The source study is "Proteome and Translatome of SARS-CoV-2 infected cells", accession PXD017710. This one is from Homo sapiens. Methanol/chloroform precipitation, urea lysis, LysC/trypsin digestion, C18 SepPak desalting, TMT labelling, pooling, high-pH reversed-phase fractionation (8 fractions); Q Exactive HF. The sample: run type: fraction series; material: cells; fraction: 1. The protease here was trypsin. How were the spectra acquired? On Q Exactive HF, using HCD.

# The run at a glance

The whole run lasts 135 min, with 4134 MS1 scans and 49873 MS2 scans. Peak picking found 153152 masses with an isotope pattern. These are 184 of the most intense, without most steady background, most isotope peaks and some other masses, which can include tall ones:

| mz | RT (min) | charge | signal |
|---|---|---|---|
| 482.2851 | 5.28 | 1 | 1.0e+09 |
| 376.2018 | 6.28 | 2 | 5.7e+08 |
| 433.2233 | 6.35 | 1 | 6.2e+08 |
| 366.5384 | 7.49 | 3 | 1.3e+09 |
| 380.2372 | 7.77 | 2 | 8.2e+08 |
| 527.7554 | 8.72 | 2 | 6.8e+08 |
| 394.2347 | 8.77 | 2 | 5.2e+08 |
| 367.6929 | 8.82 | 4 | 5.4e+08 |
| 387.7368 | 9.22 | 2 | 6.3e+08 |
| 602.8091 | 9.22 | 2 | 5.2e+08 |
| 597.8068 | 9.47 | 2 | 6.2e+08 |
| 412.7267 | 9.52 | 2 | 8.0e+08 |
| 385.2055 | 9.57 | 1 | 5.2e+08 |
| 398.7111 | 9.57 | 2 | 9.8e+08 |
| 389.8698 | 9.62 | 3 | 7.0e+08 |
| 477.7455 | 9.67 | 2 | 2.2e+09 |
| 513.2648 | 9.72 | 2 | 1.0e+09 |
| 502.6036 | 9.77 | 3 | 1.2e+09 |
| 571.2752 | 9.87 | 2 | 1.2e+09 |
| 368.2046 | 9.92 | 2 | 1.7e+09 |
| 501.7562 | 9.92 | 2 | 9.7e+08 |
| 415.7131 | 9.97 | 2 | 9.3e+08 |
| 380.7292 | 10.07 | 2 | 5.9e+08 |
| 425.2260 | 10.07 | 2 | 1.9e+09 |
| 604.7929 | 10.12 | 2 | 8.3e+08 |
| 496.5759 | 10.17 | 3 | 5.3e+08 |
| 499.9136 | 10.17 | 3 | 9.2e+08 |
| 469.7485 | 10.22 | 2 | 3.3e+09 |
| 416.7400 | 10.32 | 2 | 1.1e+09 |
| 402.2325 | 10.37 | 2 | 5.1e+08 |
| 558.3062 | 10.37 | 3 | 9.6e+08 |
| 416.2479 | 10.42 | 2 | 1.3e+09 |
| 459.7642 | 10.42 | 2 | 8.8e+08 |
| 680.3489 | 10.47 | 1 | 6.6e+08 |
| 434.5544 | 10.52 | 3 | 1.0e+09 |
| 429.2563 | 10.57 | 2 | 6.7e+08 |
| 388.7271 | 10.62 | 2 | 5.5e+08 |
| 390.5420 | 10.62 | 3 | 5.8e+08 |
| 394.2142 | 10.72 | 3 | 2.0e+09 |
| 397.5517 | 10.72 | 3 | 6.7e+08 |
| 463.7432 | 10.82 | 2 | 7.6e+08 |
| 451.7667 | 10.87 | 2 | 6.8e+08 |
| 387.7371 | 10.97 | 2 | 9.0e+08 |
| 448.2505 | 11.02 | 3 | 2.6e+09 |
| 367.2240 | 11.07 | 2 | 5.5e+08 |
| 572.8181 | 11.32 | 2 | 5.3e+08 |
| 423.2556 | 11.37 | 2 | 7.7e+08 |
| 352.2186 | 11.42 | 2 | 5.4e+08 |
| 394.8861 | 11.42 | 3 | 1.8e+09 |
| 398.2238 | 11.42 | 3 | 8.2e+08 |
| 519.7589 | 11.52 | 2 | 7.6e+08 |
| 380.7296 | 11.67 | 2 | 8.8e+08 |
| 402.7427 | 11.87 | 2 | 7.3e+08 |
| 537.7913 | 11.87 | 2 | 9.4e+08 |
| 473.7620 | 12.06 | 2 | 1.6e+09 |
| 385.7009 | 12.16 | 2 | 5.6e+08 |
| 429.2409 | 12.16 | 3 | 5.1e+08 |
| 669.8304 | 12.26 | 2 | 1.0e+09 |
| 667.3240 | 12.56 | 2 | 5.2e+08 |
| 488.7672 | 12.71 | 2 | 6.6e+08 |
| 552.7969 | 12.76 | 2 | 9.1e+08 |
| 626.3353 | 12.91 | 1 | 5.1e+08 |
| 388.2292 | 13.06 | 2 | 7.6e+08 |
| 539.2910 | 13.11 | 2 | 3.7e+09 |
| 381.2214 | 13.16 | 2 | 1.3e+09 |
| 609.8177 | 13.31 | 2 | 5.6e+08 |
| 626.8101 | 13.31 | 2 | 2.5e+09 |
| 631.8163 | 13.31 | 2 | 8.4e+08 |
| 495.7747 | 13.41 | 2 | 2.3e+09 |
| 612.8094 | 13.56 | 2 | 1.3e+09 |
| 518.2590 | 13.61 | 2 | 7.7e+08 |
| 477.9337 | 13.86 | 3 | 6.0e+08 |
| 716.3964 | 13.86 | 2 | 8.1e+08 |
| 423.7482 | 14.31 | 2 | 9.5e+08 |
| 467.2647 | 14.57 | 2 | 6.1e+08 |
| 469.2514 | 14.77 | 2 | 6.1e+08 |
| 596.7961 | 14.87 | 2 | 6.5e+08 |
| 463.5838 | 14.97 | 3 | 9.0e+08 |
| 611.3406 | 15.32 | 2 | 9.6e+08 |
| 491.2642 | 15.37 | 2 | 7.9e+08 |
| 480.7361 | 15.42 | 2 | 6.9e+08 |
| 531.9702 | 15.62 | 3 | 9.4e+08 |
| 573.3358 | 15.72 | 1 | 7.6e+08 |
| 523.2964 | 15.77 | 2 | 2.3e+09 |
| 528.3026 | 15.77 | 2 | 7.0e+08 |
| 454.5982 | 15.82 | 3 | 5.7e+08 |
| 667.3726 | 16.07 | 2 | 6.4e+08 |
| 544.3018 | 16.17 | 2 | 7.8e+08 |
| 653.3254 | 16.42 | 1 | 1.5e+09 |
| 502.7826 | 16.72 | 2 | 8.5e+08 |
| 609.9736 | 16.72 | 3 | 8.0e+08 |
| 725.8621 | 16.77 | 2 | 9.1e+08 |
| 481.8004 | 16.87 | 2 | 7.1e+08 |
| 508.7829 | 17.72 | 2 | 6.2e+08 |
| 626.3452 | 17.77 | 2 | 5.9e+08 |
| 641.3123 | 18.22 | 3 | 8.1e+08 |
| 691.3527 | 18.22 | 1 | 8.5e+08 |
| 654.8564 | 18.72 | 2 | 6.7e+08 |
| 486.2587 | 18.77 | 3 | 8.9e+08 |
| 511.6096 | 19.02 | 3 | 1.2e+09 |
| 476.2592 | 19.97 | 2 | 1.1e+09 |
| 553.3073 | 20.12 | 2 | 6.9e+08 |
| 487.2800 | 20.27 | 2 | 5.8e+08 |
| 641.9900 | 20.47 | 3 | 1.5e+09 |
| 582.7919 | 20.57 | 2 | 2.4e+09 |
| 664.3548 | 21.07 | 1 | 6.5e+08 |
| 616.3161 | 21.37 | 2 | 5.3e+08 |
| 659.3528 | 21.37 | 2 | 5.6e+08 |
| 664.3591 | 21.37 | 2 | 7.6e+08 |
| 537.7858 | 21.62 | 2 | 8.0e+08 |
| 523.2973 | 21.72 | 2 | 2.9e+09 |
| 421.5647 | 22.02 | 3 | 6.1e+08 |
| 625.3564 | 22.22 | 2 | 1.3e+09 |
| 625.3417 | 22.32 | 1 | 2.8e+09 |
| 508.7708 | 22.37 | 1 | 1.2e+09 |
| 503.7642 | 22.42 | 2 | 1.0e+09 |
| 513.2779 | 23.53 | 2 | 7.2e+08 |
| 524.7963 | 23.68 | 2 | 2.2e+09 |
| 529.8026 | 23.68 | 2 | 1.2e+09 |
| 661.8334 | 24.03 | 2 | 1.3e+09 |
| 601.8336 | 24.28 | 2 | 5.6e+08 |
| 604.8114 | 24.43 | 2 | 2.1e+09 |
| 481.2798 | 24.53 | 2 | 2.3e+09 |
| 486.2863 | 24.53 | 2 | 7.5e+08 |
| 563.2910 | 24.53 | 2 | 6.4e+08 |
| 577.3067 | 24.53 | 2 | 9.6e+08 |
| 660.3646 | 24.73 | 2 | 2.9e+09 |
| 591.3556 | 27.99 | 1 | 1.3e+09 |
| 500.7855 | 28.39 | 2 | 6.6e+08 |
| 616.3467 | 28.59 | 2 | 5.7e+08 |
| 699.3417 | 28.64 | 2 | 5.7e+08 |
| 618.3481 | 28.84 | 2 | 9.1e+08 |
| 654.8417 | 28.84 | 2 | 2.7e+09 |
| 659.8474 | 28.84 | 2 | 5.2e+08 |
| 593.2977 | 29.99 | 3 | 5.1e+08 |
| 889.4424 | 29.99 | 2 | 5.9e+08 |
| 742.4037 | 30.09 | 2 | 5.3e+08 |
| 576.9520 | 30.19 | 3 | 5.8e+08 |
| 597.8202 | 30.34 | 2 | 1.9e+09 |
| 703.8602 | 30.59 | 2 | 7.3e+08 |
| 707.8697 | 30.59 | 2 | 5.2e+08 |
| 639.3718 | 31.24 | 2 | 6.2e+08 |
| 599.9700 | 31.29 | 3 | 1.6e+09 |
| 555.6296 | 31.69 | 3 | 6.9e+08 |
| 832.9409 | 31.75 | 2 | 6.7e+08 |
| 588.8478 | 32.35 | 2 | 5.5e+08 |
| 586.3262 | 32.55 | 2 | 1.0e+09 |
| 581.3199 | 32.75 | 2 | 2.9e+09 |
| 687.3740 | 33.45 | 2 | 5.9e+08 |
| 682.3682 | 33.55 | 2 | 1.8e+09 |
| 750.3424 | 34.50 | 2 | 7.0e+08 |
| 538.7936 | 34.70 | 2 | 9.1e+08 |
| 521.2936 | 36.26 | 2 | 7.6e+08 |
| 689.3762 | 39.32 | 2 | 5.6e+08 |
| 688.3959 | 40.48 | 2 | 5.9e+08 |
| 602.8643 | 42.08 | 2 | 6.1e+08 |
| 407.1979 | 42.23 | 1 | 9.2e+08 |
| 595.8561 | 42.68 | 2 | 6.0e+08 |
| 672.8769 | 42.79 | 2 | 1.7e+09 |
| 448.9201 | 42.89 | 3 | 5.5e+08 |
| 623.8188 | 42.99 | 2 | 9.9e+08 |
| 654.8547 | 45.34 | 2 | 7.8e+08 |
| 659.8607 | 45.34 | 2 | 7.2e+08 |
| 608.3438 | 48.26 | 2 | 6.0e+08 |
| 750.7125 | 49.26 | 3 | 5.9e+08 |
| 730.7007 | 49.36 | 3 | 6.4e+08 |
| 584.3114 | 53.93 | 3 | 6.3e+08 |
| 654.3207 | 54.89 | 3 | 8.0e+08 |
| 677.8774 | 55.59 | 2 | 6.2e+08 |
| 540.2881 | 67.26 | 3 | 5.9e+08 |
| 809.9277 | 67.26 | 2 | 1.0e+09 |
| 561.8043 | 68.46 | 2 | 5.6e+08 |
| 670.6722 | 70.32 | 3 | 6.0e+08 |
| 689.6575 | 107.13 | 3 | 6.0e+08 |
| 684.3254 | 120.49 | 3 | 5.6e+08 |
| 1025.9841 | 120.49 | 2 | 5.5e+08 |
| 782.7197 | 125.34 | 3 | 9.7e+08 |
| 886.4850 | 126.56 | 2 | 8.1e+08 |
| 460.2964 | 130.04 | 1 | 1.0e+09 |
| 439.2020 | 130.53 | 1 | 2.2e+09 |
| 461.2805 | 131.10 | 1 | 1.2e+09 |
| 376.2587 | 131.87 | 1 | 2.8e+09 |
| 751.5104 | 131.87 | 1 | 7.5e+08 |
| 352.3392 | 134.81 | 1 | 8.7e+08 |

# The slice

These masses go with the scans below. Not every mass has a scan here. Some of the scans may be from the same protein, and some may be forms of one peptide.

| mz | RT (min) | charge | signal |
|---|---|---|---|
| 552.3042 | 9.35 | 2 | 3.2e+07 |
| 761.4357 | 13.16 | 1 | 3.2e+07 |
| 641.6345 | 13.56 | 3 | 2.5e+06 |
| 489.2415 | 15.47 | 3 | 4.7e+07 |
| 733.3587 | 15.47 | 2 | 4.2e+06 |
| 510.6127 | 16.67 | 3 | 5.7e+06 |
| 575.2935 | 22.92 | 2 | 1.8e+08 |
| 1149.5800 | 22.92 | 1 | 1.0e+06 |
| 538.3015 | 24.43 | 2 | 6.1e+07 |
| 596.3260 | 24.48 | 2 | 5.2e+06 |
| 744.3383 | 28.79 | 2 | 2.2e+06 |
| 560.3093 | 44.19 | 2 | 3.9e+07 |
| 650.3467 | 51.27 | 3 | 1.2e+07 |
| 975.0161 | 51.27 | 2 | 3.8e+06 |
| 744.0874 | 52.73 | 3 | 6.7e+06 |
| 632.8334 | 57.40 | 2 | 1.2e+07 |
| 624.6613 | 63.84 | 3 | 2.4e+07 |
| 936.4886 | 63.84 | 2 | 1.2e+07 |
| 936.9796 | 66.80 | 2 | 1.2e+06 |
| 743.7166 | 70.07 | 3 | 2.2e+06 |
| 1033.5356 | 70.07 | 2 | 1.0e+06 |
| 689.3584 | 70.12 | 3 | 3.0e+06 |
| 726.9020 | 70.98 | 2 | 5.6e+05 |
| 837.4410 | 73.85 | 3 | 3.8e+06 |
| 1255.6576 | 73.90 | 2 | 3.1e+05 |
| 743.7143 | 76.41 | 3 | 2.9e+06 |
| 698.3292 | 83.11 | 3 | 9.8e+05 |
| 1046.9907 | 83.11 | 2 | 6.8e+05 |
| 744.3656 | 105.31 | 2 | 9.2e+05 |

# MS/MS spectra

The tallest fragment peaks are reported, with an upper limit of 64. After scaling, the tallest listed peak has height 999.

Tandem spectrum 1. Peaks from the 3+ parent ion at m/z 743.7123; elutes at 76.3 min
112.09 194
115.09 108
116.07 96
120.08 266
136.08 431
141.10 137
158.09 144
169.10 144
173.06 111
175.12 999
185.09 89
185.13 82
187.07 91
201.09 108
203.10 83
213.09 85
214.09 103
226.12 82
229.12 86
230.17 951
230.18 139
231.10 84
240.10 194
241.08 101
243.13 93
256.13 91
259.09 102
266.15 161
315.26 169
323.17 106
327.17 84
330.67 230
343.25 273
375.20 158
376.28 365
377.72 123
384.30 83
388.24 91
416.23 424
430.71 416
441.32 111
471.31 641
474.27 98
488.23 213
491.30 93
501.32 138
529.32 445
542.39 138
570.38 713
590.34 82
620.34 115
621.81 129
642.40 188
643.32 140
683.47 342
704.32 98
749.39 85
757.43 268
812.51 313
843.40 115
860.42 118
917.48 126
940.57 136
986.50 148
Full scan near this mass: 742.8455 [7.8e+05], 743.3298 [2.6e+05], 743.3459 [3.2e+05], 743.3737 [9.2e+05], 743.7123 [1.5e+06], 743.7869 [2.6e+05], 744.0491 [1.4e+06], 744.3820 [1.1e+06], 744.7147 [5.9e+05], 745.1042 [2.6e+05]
Matched peaks: 175.12: y1, 375.20: y3, 266.15: y4²⁺, 330.67: y5²⁺, 860.42: y7, 430.71: y7²⁺, 488.23: y8²⁺, 343.25: b1, 471.31: b2, 570.38: b3, 683.47: b4, 812.51: b5, 940.57: b6, 158.09: y1-NH3, 643.32: y5-NH3, 843.40: y7-NH3, 315.26: a1, 542.39: a3, 187.07: internal AD, 201.09: internal AE, 231.10: internal EE-CO, 241.08: internal EE-H2O, 243.13: internal LQ(deam), 259.09: internal EE, 112.09: R-NH3 immonium, 230.17: tag ion
Peptide: (tmt)-IQVLQ(deam)QQADDAEERAER (95%)
From: Isoform 2 of Tropomyosin alpha-3 chain (TPM3, P06753-2) (or a close relative)

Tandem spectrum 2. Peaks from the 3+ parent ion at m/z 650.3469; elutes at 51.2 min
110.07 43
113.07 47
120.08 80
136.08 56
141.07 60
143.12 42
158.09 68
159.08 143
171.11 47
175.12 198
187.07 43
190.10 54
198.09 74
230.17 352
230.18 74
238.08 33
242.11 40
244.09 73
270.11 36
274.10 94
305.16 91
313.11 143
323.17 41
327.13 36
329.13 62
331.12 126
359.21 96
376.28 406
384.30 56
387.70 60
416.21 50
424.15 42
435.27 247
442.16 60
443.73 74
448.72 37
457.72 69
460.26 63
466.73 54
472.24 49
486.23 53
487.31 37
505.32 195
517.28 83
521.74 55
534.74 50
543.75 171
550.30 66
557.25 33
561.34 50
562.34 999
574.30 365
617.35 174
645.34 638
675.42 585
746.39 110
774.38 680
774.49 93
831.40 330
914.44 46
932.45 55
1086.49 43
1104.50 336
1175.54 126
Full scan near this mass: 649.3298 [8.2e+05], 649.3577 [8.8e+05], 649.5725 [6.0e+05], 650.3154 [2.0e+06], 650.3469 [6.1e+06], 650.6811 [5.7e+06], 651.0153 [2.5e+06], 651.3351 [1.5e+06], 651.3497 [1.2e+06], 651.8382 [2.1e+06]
Matched peaks: 376.28: y1, 505.32: y2, 562.34: y3, 675.42: y4, 774.49: y5, 359.21: b1, 460.26: b2, 517.28: b3, 574.30: b4, 645.34: b5, 774.38: b6, 831.40: b7, 932.45: b8, 1104.50: b10, 1175.54: b11, 487.31: y2-H2O, 914.44: b8-H2O, 1086.49: b10-H2O, 617.35: a5, 746.39: a6, 141.07: internal TG-H2O, 143.12: internal AV-CO, 159.08: internal TG, 171.11: internal AV, 187.07: internal EG, 244.09: internal GDA, 274.10: internal TGD, 331.12: internal GTGD, 230.17: tag ion
Peptide: (tmt)-ETGGAEGTGDAVLGEK(tmt) (99%)
From: A-kinase anchor protein 1, mitochondrial (AKAP1, Q92667)

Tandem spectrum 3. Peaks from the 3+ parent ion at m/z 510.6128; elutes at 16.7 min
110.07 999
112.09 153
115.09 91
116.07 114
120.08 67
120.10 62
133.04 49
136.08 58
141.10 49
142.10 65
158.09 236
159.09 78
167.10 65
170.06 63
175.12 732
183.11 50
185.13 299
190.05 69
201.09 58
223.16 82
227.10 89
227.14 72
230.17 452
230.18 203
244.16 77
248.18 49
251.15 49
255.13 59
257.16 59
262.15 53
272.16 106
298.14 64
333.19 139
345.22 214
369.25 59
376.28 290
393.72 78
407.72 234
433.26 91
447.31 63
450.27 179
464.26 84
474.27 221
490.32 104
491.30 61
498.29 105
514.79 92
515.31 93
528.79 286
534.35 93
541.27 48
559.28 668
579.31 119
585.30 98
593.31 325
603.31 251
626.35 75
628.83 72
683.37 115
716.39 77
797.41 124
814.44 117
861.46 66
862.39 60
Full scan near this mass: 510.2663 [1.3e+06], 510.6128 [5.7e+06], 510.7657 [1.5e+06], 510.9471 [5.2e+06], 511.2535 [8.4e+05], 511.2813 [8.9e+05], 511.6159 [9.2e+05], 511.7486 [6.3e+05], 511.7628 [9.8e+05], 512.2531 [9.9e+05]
Matched peaks: 175.12: y1, 345.22: y3, 474.27: y4, 603.31: y5, 716.39: y6, 515.31: b2, 814.44: b5, 407.72: b5²⁺, 464.26: b6²⁺, 528.79: b7²⁺, 593.31: b8²⁺, 628.83: b9²⁺, 158.09: y1-NH3, 257.16: y2-NH3, 585.30: y5-H2O, 498.29: b2-NH3, 626.35: b3-NH3, 683.37: b4-NH3, 797.41: b5-NH3, 112.09: R-NH3 immonium, 230.17: tag ion
Peptide: (tmt)-REQGNIEEAVR (99%)
From: UDP-N-acetylglucosamine--peptide N-acetylglucosaminyltransferase 110 kDa subunit (OGT, O15294)

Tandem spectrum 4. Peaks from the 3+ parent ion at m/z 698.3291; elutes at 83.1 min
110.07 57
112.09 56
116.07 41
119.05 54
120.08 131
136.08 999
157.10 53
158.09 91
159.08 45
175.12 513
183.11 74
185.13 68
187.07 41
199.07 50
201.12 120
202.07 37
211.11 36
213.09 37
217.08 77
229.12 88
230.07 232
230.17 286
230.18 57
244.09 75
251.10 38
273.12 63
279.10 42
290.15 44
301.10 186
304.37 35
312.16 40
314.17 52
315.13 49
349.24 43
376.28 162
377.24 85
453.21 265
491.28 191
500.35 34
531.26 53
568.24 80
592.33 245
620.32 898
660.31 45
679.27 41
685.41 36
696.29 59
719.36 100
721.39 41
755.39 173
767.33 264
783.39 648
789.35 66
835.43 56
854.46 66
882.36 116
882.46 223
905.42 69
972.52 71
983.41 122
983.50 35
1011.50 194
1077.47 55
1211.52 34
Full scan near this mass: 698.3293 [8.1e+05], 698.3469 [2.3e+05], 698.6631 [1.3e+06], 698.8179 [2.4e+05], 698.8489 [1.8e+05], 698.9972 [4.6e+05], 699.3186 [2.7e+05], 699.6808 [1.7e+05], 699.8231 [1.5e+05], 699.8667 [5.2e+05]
Matched peaks: 175.12: y1, 290.15: y2, 453.21: y3, 568.24: y4, 696.29: y5, 767.33: y6, 882.36: y7, 983.41: y8, 1211.52: y10, 377.24: b1, 491.28: b2, 620.32: b3, 783.39: b4, 882.46: b5, 1011.50: b6, 158.09: y1-NH3, 273.12: y2-NH3, 679.27: y5-NH3, 349.24: a1, 592.33: a3, 755.39: a4, 854.46: a5, 983.50: a6, 159.08: internal DA-CO, 183.11: internal VT-H2O, 187.07: internal DA, 199.07: internal TD-H2O, 201.12: internal VT, 211.11: internal VE-H2O, 217.08: internal TD, 229.12: internal VE, 244.09: internal NE, 251.10: internal DY-CO, 279.10: internal DY, 315.13: internal DAQ, 112.09: R-NH3 immonium, 120.08: F immonium, 136.08: Y immonium, 230.17: tag ion
Peptide: (tmt)-FNEYVEVTDAQDYDR (99%)
From: Phosphatase and actin regulator 4 (PHACTR4, Q8IZ21)

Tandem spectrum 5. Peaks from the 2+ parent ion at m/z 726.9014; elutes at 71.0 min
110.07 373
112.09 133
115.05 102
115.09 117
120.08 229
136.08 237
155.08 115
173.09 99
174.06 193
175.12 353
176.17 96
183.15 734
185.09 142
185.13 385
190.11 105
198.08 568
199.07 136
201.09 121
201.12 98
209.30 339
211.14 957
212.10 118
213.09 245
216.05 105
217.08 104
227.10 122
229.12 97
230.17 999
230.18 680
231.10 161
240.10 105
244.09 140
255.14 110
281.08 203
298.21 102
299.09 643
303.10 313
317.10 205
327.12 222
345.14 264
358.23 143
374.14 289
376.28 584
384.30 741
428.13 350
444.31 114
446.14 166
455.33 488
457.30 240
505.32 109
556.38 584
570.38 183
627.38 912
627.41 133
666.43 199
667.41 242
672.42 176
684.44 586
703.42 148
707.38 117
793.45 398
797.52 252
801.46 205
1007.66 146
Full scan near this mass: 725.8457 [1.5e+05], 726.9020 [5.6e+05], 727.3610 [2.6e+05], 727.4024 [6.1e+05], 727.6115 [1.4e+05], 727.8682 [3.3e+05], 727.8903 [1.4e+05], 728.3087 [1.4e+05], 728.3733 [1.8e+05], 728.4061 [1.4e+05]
Matched peaks: none made
Peptide: unknown

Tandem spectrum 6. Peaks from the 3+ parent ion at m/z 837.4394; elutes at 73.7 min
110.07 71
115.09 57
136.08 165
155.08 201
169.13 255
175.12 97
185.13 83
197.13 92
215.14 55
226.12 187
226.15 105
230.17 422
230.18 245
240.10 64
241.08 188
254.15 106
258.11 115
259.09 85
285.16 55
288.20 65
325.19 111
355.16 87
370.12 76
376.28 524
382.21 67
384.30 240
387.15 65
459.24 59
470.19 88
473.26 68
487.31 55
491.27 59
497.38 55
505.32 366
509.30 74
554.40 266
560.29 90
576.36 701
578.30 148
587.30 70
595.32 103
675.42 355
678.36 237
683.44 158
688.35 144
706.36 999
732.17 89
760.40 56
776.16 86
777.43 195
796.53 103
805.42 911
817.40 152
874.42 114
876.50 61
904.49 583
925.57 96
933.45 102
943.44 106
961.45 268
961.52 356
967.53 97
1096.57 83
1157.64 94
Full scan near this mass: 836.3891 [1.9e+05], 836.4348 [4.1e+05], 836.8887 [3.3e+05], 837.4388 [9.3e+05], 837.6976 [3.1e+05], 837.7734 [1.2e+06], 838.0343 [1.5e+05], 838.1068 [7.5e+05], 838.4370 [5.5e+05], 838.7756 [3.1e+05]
Matched peaks: 376.28: y1, 505.32: y2, 576.36: y3, 675.42: y4, 967.53: y6, 1096.57: y7, 491.27: b3, 578.30: b4, 706.36: b5, 805.42: b6, 904.49: b7, 961.52: b8, 1157.64: b10, 487.31: y2-H2O, 473.26: b3-H2O, 560.29: b4-H2O, 688.35: b5-H2O, 678.36: a5, 777.43: a6, 876.50: a7, 155.08: internal GP, 169.13: internal PV-CO, 197.13: internal PV, 240.10: internal QE-H2O, 241.08: internal EE-H2O, 254.15: internal VGP, 258.11: internal QE, 259.09: internal EE, 325.19: internal PVQ, 382.21: internal GPVQ, 387.15: internal QEE, 136.08: Y immonium, 230.17: tag ion
Peptide: (tmt)-SSSSQVVGPVQEEEYVAEK(tmt) (99%)
From: A-kinase anchor protein 1, mitochondrial (AKAP1, Q92667)

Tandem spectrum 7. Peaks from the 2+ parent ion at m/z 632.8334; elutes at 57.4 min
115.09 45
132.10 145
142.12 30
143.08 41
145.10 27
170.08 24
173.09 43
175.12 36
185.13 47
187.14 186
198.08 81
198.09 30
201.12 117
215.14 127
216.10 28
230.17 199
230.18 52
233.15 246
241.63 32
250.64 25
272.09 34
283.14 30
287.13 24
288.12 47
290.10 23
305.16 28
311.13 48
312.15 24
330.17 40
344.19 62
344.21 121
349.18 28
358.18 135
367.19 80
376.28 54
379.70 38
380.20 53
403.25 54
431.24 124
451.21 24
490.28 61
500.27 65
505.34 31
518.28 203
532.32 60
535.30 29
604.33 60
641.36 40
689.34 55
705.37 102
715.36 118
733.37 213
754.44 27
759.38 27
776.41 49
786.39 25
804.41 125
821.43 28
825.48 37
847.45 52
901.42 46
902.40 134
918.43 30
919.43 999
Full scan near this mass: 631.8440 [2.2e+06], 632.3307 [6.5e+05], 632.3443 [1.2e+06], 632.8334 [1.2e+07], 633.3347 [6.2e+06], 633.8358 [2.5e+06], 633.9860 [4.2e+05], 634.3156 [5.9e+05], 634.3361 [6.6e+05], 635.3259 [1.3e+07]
Matched peaks: 132.10: y1, 233.15: y2, 344.21: b1, 431.24: b2, 518.28: b3, 733.37: b5, 804.41: b6, 919.43: b7, 215.14: y2-H2O, 500.27: b3-H2O, 715.36: b5-H2O, 786.39: b6-H2O, 901.42: b7-H2O, 902.40: b7-NH3, 403.25: a2, 490.28: a3, 705.37: a5, 776.41: a6, 145.10: internal TA-CO, 173.09: internal TA, 198.09: internal NT-H2O, 216.10: internal NT, 287.13: internal NTA, 288.12: internal TAD, 312.15: internal DIT-H2O, 330.17: internal DIT, 230.17: tag ion
Peptide: (tmt)-NSSNTADITI (99%)
From: Cell cycle control protein 50A (TMEM30A, Q9NV96)

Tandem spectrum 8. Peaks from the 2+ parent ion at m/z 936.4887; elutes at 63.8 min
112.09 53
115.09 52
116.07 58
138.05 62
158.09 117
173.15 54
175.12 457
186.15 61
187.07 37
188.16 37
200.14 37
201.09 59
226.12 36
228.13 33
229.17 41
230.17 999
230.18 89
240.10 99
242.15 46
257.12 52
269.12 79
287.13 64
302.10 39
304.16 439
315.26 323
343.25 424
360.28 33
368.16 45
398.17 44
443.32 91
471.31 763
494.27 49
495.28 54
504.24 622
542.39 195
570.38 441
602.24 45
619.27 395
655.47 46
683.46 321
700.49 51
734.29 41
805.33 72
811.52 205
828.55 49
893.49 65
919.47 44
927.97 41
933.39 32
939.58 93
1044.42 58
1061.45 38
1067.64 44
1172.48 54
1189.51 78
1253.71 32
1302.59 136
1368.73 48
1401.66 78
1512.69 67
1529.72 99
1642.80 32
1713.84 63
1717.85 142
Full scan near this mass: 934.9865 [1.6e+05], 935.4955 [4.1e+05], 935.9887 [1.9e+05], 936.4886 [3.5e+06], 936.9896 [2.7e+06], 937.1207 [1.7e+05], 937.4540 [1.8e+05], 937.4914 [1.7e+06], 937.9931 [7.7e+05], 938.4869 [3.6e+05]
Compared with scan 1, the neutral mass is about 357.15 Da lighter. Shared peaks include scan 1's b1, b2, b3, b4 and y1.
Matched peaks: 175.12: y1, 304.16: y2, 504.24: y4, 619.27: y5, 734.29: y6, 805.33: y7, 933.39: y8, 1061.45: y9, 1189.51: y10, 1302.59: y11, 1401.66: y12, 1529.72: y13, 343.25: b1, 471.31: b2, 570.38: b3, 683.46: b4, 811.52: b5, 939.58: b6, 1067.64: b7, 1253.71: b9, 1368.73: b10, 158.09: y1-NH3, 287.13: y2-NH3, 602.24: y5-NH3, 1044.42: y9-NH3, 1172.48: y10-NH3, 1512.69: y13-NH3, 315.26: a1, 443.32: a2, 542.39: a3, 655.47: a4, 927.97: parent-NH3²⁺, 187.07: internal AD, 200.14: internal QV-CO, 201.09: internal AE, 228.13: internal QV, 242.15: internal LQ, 257.12: internal QQ, 302.10: internal ADD, 112.09: R-NH3 immonium, 230.17: tag ion
Peptide: (tmt)-IQVLQQQADDAEER (99%)
From: Isoform 2 of Tropomyosin alpha-3 chain (TPM3, P06753-2) (or a close relative)

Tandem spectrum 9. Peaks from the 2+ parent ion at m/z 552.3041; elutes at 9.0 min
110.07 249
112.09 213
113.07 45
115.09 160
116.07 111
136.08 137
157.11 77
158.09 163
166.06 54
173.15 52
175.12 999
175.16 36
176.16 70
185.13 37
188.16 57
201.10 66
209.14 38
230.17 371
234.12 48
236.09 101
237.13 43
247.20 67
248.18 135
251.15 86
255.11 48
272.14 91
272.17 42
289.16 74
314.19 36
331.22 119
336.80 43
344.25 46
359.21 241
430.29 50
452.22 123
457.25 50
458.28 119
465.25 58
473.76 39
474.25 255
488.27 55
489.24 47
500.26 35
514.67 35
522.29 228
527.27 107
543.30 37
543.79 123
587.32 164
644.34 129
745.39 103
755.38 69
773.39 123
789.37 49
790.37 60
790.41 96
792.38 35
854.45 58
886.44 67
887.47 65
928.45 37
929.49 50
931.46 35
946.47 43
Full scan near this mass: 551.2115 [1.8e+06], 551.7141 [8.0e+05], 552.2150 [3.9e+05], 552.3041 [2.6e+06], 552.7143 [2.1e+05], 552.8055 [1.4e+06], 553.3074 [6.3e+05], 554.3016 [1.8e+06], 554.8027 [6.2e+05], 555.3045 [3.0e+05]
Matched peaks: 175.12: y1, 331.22: y2, 745.39: y6, 359.21: b1, 458.28: b2, 587.32: b3, 644.34: b4, 773.39: b5, 929.49: b6, 465.25: b6²⁺, 157.11: y1-H2O, 158.09: y1-NH3, 314.19: y2-NH3, 500.26: y4-NH3, 755.38: b5-H2O, 430.29: a2, 543.30: parent-H2O²⁺, 543.79: parent-NH3²⁺, 112.09: R-NH3 immonium, 230.17: tag ion
Peptide: (tmt)-EVEGERR (99%)
From: Isoform 2 of Tropomyosin alpha-3 chain (TPM3, P06753-2) (or a close relative)

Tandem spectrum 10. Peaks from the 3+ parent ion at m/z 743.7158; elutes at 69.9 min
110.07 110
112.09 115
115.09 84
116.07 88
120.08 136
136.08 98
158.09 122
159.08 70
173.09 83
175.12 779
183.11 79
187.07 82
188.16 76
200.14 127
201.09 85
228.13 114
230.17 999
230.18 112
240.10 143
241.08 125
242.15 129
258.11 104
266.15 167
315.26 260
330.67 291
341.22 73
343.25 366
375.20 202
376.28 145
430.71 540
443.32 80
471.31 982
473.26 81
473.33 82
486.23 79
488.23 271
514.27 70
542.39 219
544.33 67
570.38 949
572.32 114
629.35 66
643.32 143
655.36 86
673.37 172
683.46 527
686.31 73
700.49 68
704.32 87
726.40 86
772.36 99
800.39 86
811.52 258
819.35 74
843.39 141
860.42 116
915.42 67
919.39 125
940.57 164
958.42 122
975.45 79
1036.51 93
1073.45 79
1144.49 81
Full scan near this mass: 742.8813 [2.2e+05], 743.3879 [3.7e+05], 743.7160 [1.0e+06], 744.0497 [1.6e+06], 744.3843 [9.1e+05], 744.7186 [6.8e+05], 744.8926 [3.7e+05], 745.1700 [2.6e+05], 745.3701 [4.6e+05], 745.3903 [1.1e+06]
The same precursor as scan 1, but 6 min earlier. A modification may sit on another residue here, which would move the fragments between the two sites. Shared peaks include scan 1's b6, y1, y3, y4²⁺, y5²⁺, y7, y7²⁺ and y8²⁺.
Matched peaks: 175.12: y1, 375.20: y3, 266.15: y4²⁺, 330.67: y5²⁺, 860.42: y7, 430.71: y7²⁺, 975.45: y8, 488.23: y8²⁺, 343.25: b1, 471.31: b2, 570.38: b3, 683.46: b4, 811.52: b5, 940.57: b6, 158.09: y1-NH3, 514.27: y4-NH3, 643.32: y5-NH3, 772.36: y6-NH3, 843.39: y7-NH3, 958.42: y8-NH3, 1073.45: y9-NH3, 1144.49: y10-NH3, 315.26: a1, 443.32: a2, 542.39: a3, 159.08: internal AD-CO, 173.09: internal AE-CO, 187.07: internal AD, 200.14: internal QV-CO, 201.09: internal AE, 228.13: internal QV, 242.15: internal LQ, 258.11: internal QQ(deam), 341.22: internal QVL, 486.23: internal AEER, 112.09: R-NH3 immonium, 230.17: tag ion
Peptide: (tmt)-IQVLQQ(deam)QADDAEERAER (95%)
From: Isoform 2 of Tropomyosin alpha-3 chain (TPM3, P06753-2) (or a close relative)

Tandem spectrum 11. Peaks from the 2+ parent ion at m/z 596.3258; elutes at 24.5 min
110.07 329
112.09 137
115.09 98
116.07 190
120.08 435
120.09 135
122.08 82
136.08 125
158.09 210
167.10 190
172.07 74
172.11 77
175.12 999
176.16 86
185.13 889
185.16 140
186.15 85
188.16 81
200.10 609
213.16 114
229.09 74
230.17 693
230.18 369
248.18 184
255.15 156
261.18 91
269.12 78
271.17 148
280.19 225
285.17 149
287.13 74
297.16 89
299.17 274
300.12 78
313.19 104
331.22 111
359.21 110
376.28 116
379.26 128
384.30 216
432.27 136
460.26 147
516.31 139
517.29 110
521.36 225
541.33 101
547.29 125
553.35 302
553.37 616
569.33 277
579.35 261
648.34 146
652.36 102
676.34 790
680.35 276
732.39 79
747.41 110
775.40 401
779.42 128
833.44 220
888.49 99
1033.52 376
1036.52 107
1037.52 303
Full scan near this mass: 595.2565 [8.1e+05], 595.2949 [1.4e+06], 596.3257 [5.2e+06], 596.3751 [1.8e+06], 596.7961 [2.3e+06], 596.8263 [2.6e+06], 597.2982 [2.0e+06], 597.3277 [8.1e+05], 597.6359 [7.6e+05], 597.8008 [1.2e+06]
Matched peaks: 175.12: y1, 516.31: y4, 732.39: y6, 833.44: y7, 359.21: b1, 460.26: b2, 547.29: b3, 676.34: b4, 775.40: b5, 888.49: b6, 158.09: y1-NH3, 287.13: y2-NH3, 331.22: a1, 432.27: a2, 648.34: a4, 747.41: a5, 112.09: R-NH3 immonium, 230.17: tag ion
Peptide: (tmt)-ETSEVLER (99%)
From: Phosphatase and actin regulator 4 (PHACTR4, Q8IZ21)

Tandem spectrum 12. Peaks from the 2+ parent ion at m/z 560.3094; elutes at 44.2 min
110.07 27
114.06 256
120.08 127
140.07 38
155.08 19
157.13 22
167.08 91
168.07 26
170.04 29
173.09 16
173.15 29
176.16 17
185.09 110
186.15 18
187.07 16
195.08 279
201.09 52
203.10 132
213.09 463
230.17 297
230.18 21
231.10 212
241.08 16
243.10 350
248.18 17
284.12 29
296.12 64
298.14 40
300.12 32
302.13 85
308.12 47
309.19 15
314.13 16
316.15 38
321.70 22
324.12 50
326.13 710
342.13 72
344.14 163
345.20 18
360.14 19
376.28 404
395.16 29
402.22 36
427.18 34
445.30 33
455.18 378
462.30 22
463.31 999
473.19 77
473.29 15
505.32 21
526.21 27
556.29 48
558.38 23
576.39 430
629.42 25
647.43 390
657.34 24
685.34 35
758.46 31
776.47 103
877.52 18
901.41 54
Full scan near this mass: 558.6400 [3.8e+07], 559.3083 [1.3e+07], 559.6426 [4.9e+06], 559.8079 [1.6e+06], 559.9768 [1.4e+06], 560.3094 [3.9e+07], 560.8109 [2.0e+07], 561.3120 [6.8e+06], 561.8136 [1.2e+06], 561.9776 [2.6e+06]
Matched peaks: 376.28: y1, 463.31: y2, 576.39: y3, 647.43: y4, 776.47: y5, 877.52: y6, 114.06: b1, 243.10: b2, 344.14: b3, 473.19: b4, 445.30: y2-H2O, 558.38: y3-H2O, 629.42: y4-H2O, 758.46: y5-H2O, 326.13: b3-H2O, 455.18: b4-H2O, 526.21: b5-H2O, 316.15: a3, 173.09: internal EA-CO, 201.09: internal EA, 203.10: internal ET-CO, 213.09: internal ET-H2O, 231.10: internal ET, 284.12: internal TEA-H2O, 302.13: internal TEA, 342.13: internal ETE-H2O, 360.14: internal ETE, 230.17: tag ion
Peptide: (ac)-AETEALSK(tmt) (99%)
From: Isoform 3 of Protein HTATIP2 (HTATIP2, Q9BUP3-3) (or a close relative)

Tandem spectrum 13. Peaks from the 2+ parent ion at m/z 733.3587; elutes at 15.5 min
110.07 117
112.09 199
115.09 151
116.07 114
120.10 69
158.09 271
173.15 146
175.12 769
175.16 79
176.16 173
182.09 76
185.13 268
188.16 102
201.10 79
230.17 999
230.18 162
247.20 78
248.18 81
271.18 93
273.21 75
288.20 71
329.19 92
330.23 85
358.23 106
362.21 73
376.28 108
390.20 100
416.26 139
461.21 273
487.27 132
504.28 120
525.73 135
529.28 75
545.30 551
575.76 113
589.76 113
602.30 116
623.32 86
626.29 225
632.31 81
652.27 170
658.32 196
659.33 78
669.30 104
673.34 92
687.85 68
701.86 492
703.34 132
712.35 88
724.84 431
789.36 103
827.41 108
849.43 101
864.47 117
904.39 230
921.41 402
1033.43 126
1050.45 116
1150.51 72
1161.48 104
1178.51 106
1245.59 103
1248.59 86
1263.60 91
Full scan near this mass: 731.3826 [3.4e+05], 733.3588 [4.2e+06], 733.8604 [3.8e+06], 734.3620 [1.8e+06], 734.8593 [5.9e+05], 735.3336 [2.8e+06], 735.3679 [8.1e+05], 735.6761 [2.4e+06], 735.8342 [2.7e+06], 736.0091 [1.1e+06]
Matched peaks: 175.12: y1, 288.20: y2, 416.26: y3, 545.30: y4, 390.20: b1, 921.41: b5, 461.21: b5²⁺, 1050.45: b6, 525.73: b6²⁺, 1178.51: b7, 589.76: b7²⁺, 158.09: y1-NH3, 271.18: y2-NH3, 529.28: b2-NH3, 658.32: b3-NH3, 789.36: b4-NH3, 904.39: b5-NH3, 1033.43: b6-NH3, 1161.48: b7-NH3, 362.21: a1, 1150.51: a7, 724.84: parent-NH3²⁺, 112.09: R-NH3 immonium, 230.17: tag ion
Peptide: (tmt)-C(cam)REMDEQIR (99%)
From: Isoform 2 of Tropomyosin alpha-3 chain (TPM3, P06753-2) (or a close relative)

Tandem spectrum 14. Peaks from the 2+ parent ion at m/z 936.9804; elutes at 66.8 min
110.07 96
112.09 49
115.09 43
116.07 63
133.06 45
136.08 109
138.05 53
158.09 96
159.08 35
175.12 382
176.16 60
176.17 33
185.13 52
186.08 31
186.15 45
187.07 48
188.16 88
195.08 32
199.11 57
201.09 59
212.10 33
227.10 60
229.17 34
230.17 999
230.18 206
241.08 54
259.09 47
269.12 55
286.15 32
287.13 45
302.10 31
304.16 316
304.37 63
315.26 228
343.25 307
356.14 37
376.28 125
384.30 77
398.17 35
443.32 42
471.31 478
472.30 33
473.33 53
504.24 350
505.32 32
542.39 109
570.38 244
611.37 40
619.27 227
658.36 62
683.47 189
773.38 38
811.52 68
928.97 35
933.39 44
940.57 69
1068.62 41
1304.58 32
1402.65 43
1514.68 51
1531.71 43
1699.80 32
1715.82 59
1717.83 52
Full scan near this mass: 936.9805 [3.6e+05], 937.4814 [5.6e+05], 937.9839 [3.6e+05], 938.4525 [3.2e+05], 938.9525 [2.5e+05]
Against scan 8, this peptide measures about 0.98 Da heavier. Shared peaks include scan 8's b3, b4, b5, y1, y2, y4, y5 and y8. Shifted by that mass: that scan's b6 to 940.57, b7 to 1068.62, y12 to 1402.65.
Matched peaks: 175.12: y1, 304.16: y2, 504.24: y4, 619.27: y5, 933.39: y8, 1402.65: y12, 343.25: b1, 471.31: b2, 570.38: b3, 683.47: b4, 811.52: b5, 940.57: b6, 1068.62: b7, 158.09: y1-NH3, 286.15: y2-H2O, 287.13: y2-NH3, 315.26: a1, 443.32: a2, 542.39: a3, 159.08: internal AD-CO, 187.07: internal AD, 201.09: internal AE, 241.08: internal EE-H2O, 259.09: internal EE, 302.10: internal ADD, 112.09: R-NH3 immonium, 230.17: tag ion
Peptide: (tmt)-IQVLQQ(deam)QADDAEER (98%)
From: Isoform 2 of Tropomyosin alpha-3 chain (TPM3, P06753-2) (or a close relative)

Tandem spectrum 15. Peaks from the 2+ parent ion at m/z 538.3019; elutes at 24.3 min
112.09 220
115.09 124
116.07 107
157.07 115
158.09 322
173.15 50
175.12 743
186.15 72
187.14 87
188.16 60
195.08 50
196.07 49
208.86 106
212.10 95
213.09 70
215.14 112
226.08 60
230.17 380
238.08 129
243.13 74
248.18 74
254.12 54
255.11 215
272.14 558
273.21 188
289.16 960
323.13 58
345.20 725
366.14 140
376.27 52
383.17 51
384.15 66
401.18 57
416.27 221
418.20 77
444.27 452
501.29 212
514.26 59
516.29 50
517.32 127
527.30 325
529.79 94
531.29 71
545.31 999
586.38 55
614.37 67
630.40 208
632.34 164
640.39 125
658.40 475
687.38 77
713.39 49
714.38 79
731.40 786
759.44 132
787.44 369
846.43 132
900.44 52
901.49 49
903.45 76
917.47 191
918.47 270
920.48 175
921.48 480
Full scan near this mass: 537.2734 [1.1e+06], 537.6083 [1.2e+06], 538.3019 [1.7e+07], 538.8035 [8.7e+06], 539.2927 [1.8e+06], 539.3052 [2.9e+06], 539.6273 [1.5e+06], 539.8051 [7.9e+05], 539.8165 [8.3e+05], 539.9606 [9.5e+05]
Matched peaks: 175.12: y1, 289.16: y2, 418.20: y3, 531.29: y4, 632.34: y5, 731.40: y6, 345.20: b1, 444.27: b2, 545.31: b3, 658.40: b4, 787.44: b5, 901.49: b6, 158.09: y1-NH3, 272.14: y2-NH3, 401.18: y3-NH3, 514.26: y4-NH3, 713.39: y6-H2O, 714.38: y6-NH3, 527.30: b3-H2O, 640.39: b4-H2O, 416.27: a2, 517.32: a3, 630.40: a4, 759.44: a5, 529.79: parent-NH3²⁺, 187.14: internal TL-CO, 215.14: internal TL, 243.13: internal LE, 112.09: R-NH3 immonium, 230.17: tag ion
Peptide: (tmt)-DVTLENR (99%)
From: Serine--tRNA ligase, cytoplasmic (SARS1, P49591)

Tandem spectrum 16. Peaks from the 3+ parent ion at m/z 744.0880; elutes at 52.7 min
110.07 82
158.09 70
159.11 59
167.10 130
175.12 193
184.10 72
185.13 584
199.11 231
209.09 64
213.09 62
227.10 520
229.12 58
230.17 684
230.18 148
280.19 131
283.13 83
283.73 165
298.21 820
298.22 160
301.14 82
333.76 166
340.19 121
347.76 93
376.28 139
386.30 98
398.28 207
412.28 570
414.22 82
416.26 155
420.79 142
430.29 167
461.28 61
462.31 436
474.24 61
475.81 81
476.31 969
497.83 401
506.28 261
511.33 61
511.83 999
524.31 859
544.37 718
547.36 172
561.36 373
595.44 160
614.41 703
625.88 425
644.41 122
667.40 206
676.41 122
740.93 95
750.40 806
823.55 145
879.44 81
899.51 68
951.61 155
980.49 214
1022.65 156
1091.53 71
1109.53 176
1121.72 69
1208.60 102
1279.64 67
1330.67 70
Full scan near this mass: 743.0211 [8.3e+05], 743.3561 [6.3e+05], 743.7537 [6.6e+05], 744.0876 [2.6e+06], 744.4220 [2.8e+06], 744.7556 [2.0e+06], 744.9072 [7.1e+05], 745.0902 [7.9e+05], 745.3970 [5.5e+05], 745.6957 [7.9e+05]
Matched peaks: 376.28: y1, 1109.53: y7, 1208.60: y8, 1279.64: y9, 951.61: b4, 476.31: b4²⁺, 1022.65: b5, 511.83: b5²⁺, 1121.72: b6, 561.36: b6²⁺, 1091.53: y7-H2O, 110.07: H immonium, 230.17: tag ion
Peptide: (tmt)-K(tmt)LHNAVAEM(ox)EQEK(tmt) (40%) or (tmt)-K(tmt)LHNAVEAM(ox)EQEK(tmt) (5%) or another sequence or form (55%)
The peaks leave doubt about the order of one residue pair.
From: Centrosomal protein of 112 kDa (CEP112, Q8N8E3), if the peptide is right

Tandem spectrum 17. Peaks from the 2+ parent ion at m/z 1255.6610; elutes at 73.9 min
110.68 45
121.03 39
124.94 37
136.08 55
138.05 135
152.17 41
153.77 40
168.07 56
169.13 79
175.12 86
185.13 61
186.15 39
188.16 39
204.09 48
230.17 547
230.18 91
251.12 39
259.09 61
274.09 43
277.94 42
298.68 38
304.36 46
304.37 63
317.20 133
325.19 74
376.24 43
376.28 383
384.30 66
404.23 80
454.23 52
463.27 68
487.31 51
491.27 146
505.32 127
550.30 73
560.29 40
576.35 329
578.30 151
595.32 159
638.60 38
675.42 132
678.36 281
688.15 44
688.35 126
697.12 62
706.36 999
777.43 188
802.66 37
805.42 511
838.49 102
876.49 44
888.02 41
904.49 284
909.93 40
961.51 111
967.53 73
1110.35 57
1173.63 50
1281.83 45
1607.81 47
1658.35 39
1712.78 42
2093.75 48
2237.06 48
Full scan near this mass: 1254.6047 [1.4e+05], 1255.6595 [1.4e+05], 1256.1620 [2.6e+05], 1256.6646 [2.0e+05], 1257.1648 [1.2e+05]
The same neutral mass as scan 6, at another charge and at about the same time. The peaks in common include scan 6's b6, b7, b8, y1, y2, y3, y4 and y6.
Matched peaks: 376.28: y1, 505.32: y2, 576.35: y3, 675.42: y4, 838.49: y5, 967.53: y6, 317.20: b1, 404.23: b2, 491.27: b3, 578.30: b4, 706.36: b5, 805.42: b6, 904.49: b7, 961.51: b8, 487.31: y2-H2O, 560.29: b4-H2O, 688.35: b5-H2O, 376.24: a2, 463.27: a3, 550.30: a4, 678.36: a5, 777.43: a6, 876.49: a7, 259.09: internal EE, 325.19: internal PVQ, 454.23: internal PVQE, 136.08: Y immonium, 230.17: tag ion
Peptide: (tmt)-SSSSQVVGPVQEEEYVAEK(tmt) (99%)
From: A-kinase anchor protein 1, mitochondrial (AKAP1, Q92667)

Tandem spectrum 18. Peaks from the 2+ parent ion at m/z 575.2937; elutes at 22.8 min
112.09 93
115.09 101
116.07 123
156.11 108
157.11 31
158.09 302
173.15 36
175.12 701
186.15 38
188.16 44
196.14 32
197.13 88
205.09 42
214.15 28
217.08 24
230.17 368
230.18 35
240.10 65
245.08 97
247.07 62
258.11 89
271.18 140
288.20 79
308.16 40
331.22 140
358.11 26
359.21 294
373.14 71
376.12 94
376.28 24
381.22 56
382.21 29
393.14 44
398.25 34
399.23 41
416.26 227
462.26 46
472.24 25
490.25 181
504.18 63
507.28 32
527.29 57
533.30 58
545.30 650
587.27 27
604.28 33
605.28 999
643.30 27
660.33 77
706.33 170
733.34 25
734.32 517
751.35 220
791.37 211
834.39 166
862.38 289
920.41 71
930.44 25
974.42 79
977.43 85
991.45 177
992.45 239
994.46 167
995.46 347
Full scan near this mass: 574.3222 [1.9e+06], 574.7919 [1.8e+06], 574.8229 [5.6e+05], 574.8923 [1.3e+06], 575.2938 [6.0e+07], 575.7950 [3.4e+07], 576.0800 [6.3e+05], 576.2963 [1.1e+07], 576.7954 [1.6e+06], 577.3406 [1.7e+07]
Relative to scan 13, this peptide measures about 316.13 Da lighter. The peaks in common include that scan's y1, y2, y3 and y4. Moved by the same mass: scan 13's b5 to 605.28 (b3 here), b6 to 734.32 (b4 here), b7 to 862.38 (b5 here).
Matched peaks: 175.12: y1, 288.20: y2, 416.26: y3, 545.30: y4, 660.33: y5, 791.37: y6, 359.21: b1, 490.25: b2, 605.28: b3, 734.32: b4, 862.38: b5, 157.11: y1-H2O, 158.09: y1-NH3, 271.18: y2-NH3, 398.25: y3-H2O, 399.23: y3-NH3, 527.29: y4-H2O, 643.30: y5-NH3, 472.24: b2-H2O, 587.27: b3-H2O, 331.22: a1, 462.26: a2, 706.33: a4, 834.39: a5, 217.08: internal DE-CO, 240.10: internal EQ-H2O, 245.08: internal DE, 247.07: internal MD, 258.11: internal EQ, 358.11: internal MDE-H2O, 373.14: internal DEQ, 376.12: internal MDE, 504.18: internal MDEQ, 112.09: R-NH3 immonium, 230.17: tag ion
Peptide: (tmt)-EMDEQIR (99%)
From: Isoform 2 of Tropomyosin alpha-3 chain (TPM3, P06753-2) (or a close relative)

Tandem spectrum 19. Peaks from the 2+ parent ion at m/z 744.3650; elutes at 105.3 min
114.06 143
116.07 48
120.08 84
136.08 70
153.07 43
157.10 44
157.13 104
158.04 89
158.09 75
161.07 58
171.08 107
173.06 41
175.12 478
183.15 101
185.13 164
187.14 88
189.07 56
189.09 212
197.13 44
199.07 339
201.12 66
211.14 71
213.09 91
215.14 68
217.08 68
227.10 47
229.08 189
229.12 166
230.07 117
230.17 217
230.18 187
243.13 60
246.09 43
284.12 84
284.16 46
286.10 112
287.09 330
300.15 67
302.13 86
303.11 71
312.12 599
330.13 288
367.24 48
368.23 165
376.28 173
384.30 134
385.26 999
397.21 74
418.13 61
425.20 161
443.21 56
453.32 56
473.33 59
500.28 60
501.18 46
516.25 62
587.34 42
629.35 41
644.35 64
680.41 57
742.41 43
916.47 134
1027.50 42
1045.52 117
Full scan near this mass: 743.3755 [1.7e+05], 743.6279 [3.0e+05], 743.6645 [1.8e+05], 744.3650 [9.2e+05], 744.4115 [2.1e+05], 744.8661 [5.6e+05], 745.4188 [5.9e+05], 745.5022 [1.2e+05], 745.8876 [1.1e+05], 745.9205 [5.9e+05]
Matched peaks: 175.12: y1, 385.26: y3, 500.28: y4, 742.41: y6, 916.47: y8, 1045.52: y9, 114.06: b1, 229.08: b2, 330.13: b3, 443.21: b4, 158.09: y1-NH3, 367.24: y3-H2O, 368.23: y3-NH3, 1027.50: y9-H2O, 312.12: b3-H2O, 425.20: b4-H2O, 302.13: a3, 183.15: internal PL-CO, 187.14: internal TL-CO, 189.09: internal DT-CO, 197.13: internal TL-H2O, 199.07: internal DT-H2O, 201.12: internal SL, 211.14: internal PL, 213.09: internal DP, 215.14: internal TL, 217.08: internal DT, 243.13: internal LE
Peptide: (ac)-ADTLESSLEDPLR (99%)
From: Protein N-lysine methyltransferase METTL21D (VCPKMT, Q9H867)

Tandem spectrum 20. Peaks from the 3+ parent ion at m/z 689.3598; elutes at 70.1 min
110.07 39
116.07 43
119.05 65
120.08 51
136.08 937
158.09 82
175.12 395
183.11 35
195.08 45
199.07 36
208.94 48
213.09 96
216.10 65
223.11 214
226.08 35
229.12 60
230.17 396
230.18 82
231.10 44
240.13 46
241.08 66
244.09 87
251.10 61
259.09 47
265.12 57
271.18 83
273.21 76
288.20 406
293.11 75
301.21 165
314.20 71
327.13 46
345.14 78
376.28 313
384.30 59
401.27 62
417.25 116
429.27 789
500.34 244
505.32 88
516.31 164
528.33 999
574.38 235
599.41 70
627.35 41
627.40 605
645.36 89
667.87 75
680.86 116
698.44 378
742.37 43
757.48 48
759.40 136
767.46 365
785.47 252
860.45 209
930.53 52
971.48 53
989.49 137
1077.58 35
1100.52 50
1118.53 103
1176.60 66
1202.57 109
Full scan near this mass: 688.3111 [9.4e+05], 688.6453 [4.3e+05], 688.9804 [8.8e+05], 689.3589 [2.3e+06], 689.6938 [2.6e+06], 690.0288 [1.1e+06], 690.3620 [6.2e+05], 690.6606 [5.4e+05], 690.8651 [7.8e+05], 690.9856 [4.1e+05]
Matched peaks: 175.12: y1, 288.20: y2, 417.25: y3, 516.31: y4, 645.36: y5, 759.40: y6, 860.45: y7, 989.49: y8, 1118.53: y9, 301.21: b1, 429.27: b2, 528.33: b3, 627.40: b4, 698.44: b5, 785.47: b6, 1077.58: b8, 158.09: y1-NH3, 271.18: y2-NH3, 627.35: y5-H2O, 742.37: y6-NH3, 971.48: y8-H2O, 1100.52: y9-H2O, 767.46: b6-H2O, 930.53: b7-H2O, 273.21: a1, 401.27: a2, 500.34: a3, 599.41: a4, 757.48: a6, 213.09: internal ET-H2O, 216.10: internal TN, 223.11: internal SY-CO, 226.08: internal NE-H2O, 229.12: internal EV, 231.10: internal ET, 241.08: internal EE-H2O, 244.09: internal NE, 251.10: internal SY, 259.09: internal EE, 265.12: internal YE-CO, 293.11: internal YE, 327.13: internal ETN-H2O, 345.14: internal ETN, 136.08: Y immonium, 230.17: tag ion
Peptide: (tmt)-AQVVASYEETNEVEIR (99%)
From: A-kinase anchor protein 1, mitochondrial (AKAP1, Q92667)

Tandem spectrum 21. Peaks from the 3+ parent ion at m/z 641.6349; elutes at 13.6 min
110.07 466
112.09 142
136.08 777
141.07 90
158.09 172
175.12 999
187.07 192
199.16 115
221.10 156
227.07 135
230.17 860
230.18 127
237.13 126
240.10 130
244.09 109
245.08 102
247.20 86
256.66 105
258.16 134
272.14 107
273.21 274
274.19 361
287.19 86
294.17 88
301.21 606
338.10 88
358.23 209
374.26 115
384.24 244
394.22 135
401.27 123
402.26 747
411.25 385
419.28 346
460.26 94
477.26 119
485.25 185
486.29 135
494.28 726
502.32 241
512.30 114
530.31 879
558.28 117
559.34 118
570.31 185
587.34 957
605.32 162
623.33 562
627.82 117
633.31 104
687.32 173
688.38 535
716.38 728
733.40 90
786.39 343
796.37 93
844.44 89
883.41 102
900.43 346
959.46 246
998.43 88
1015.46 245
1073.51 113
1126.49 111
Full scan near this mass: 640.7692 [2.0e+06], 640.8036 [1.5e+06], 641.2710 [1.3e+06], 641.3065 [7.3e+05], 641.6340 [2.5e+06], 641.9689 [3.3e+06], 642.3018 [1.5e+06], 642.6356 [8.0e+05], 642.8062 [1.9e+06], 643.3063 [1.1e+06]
Matched peaks: 175.12: y1, 274.19: y2, 411.25: y3, 558.28: y4, 687.32: y5, 301.21: b1, 402.26: b2, 530.31: b3, 587.34: b4, 716.38: b5, 844.44: b6, 959.46: b7, 1073.51: b8, 158.09: y1-NH3, 394.22: y3-NH3, 494.28: y4-CH4SO, 623.33: y5-CH4SO, 786.39: y6-CH4SO, 900.43: y7-CH4SO, 1015.46: y8-CH4SO, 384.24: b2-H2O, 512.30: b3-H2O, 570.31: b4-NH3, 273.21: a1, 374.26: a2, 502.32: a3, 559.34: a4, 688.38: a5, 187.07: internal GE, 237.13: internal HV, 244.09: internal QD, 110.07: H immonium, 112.09: R-NH3 immonium, 136.08: Y immonium, 230.17: tag ion
Peptide: (tmt)-ATQGEQDNYEM(ox)HVR (99%)
From: Mediator of RNA polymerase II transcription subunit 22 (MED22, Q15528)

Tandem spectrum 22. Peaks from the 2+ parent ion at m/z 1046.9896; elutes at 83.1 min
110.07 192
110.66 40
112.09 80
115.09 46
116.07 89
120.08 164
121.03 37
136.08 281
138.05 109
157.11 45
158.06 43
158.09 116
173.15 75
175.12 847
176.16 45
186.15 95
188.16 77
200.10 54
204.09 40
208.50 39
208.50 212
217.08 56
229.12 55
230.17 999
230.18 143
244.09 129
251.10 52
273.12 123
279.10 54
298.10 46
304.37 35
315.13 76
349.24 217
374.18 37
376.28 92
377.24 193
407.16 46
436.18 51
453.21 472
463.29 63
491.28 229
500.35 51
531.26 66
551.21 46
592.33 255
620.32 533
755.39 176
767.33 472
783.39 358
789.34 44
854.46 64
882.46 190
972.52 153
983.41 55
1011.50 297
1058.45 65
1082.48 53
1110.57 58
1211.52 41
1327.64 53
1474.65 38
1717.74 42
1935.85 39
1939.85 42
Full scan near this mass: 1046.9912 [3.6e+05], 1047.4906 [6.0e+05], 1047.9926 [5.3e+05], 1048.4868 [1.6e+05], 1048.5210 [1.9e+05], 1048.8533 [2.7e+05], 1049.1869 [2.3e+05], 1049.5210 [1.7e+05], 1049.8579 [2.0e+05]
Same neutral mass as scan 4, in a different charge state and at about the same time. The peaks in common include scan 4's b4, b5, b6, y1, y3, y6, y8 and y10.
Matched peaks: 175.12: y1, 453.21: y3, 767.33: y6, 983.41: y8, 1082.48: y9, 1211.52: y10, 377.24: b1, 491.28: b2, 620.32: b3, 783.39: b4, 882.46: b5, 1011.50: b6, 1110.57: b7, 157.11: y1-H2O, 158.09: y1-NH3, 273.12: y2-NH3, 436.18: y3-NH3, 551.21: y4-NH3, 349.24: a1, 463.29: a2, 592.33: a3, 755.39: a4, 854.46: a5, 200.10: internal AQ, 217.08: internal TD, 229.12: internal VE, 244.09: internal NE, 251.10: internal DY-CO, 279.10: internal DY, 315.13: internal DAQ, 407.16: internal NEY, 112.09: R-NH3 immonium, 120.08: F immonium, 136.08: Y immonium, 230.17: tag ion
Peptide: (tmt)-FNEYVEVTDAQDYDR (99%)
From: Phosphatase and actin regulator 4 (PHACTR4, Q8IZ21)

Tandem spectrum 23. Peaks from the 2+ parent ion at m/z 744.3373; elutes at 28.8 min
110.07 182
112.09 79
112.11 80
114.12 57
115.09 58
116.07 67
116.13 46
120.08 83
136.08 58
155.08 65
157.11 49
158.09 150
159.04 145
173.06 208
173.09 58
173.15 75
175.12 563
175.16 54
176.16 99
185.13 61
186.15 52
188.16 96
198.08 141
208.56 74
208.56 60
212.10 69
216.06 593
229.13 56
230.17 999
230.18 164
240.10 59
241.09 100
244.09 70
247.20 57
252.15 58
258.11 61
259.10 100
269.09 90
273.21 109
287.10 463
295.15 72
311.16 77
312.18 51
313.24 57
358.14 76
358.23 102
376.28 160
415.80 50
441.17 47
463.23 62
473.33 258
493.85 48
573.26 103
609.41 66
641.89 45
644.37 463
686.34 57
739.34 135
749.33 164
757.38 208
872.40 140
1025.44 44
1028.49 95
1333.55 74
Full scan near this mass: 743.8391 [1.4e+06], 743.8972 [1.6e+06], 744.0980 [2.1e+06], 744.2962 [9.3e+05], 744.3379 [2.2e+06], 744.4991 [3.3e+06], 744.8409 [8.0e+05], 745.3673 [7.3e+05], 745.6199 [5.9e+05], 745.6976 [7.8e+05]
Matched peaks: 175.12: y1, 463.23: y5, 739.34: y7, 749.33: b5, 1025.44: b7, 157.11: y1-H2O, 158.09: y1-NH3, 112.09: R-NH3 immonium, 120.08: F immonium, 230.17: tag ion
Peptide: (tmt)-MEGSDFESSGGR (90%)
From: Inhibitor of growth protein 5 (ING5, Q8WYH8)

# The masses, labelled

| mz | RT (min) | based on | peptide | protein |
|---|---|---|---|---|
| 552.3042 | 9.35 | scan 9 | (tmt)-EVEGERR | TPM3 (or a close relative) |
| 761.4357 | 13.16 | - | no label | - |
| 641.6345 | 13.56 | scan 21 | (tmt)-ATQGEQDNYEM(ox)HVR | MED22 |
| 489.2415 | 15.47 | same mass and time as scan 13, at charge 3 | (tmt)-C(cam)REMDEQIR | TPM3 (or a close relative) |
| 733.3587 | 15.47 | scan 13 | (tmt)-C(cam)REMDEQIR | TPM3 (or a close relative) |
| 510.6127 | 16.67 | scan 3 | (tmt)-REQGNIEEAVR | OGT |
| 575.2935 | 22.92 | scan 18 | (tmt)-EMDEQIR | TPM3 (or a close relative) |
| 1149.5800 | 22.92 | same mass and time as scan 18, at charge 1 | (tmt)-EMDEQIR | TPM3 (or a close relative) |
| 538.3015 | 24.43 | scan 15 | (tmt)-DVTLENR | SARS1 |
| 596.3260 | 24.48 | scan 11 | (tmt)-ETSEVLER | PHACTR4 |
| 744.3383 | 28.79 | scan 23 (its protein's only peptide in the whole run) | (tmt)-MEGSDFESSGGR | ING5 (rests on one peptide) |
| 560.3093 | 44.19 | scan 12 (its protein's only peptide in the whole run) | (ac)-AETEALSK(tmt) | HTATIP2 (or a close relative) (rests on one peptide) |
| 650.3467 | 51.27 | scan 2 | (tmt)-ETGGAEGTGDAVLGEK(tmt) | AKAP1 |
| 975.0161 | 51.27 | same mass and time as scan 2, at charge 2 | (tmt)-ETGGAEGTGDAVLGEK(tmt) | AKAP1 |
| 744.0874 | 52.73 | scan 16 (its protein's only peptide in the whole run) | (tmt)-K(tmt)LHNAVAEM(ox)EQEK(tmt) (only a guess) | CEP112, if the peptide is right (rests on one peptide) |
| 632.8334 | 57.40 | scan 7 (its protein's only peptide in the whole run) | (tmt)-NSSNTADITI | TMEM30A (rests on one peptide) |
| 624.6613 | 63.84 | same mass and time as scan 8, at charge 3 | (tmt)-IQVLQQQADDAEER | TPM3 (or a close relative) |
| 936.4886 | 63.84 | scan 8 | (tmt)-IQVLQQQADDAEER | TPM3 (or a close relative) |
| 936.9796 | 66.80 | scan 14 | (tmt)-IQVLQQ(deam)QADDAEER | TPM3 (or a close relative) |
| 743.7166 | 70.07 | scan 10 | (tmt)-IQVLQQ(deam)QADDAEERAER | TPM3 (or a close relative) |
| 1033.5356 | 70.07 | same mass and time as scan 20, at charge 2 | (tmt)-AQVVASYEETNEVEIR | AKAP1 |
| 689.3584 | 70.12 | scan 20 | (tmt)-AQVVASYEETNEVEIR | AKAP1 |
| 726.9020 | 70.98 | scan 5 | no label | - |
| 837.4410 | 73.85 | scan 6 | (tmt)-SSSSQVVGPVQEEEYVAEK(tmt) | AKAP1 |
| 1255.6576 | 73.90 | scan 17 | (tmt)-SSSSQVVGPVQEEEYVAEK(tmt) | AKAP1 |
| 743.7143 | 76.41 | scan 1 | (tmt)-IQVLQ(deam)QQADDAEERAER | TPM3 (or a close relative) |
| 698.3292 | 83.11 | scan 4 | (tmt)-FNEYVEVTDAQDYDR | PHACTR4 |
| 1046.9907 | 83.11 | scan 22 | (tmt)-FNEYVEVTDAQDYDR | PHACTR4 |
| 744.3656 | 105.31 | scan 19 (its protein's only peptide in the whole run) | (ac)-ADTLESSLEDPLR | VCPKMT (rests on one peptide) |

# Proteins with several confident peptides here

- Scans 1, 8, 9, 10, 13, 14 and 18: 5 peptides of Isoform 2 of Tropomyosin alpha-3 chain (TPM3, P06753-2). These scans cover residues 14-30, 34-40 and 154-162 of its 248 residues. Each could also come from a close relative.
- Scans 2, 6, 17 and 20: 3 peptides of A-kinase anchor protein 1, mitochondrial (AKAP1, Q92667). These scans cover residues 198-213, 248-266 and 777-792 of its 903 residues.
- Scans 4, 11 and 22: 2 peptides of Phosphatase and actin regulator 4 (PHACTR4, Q8IZ21). These scans cover residues 60-67 and 644-658 of its 702 residues.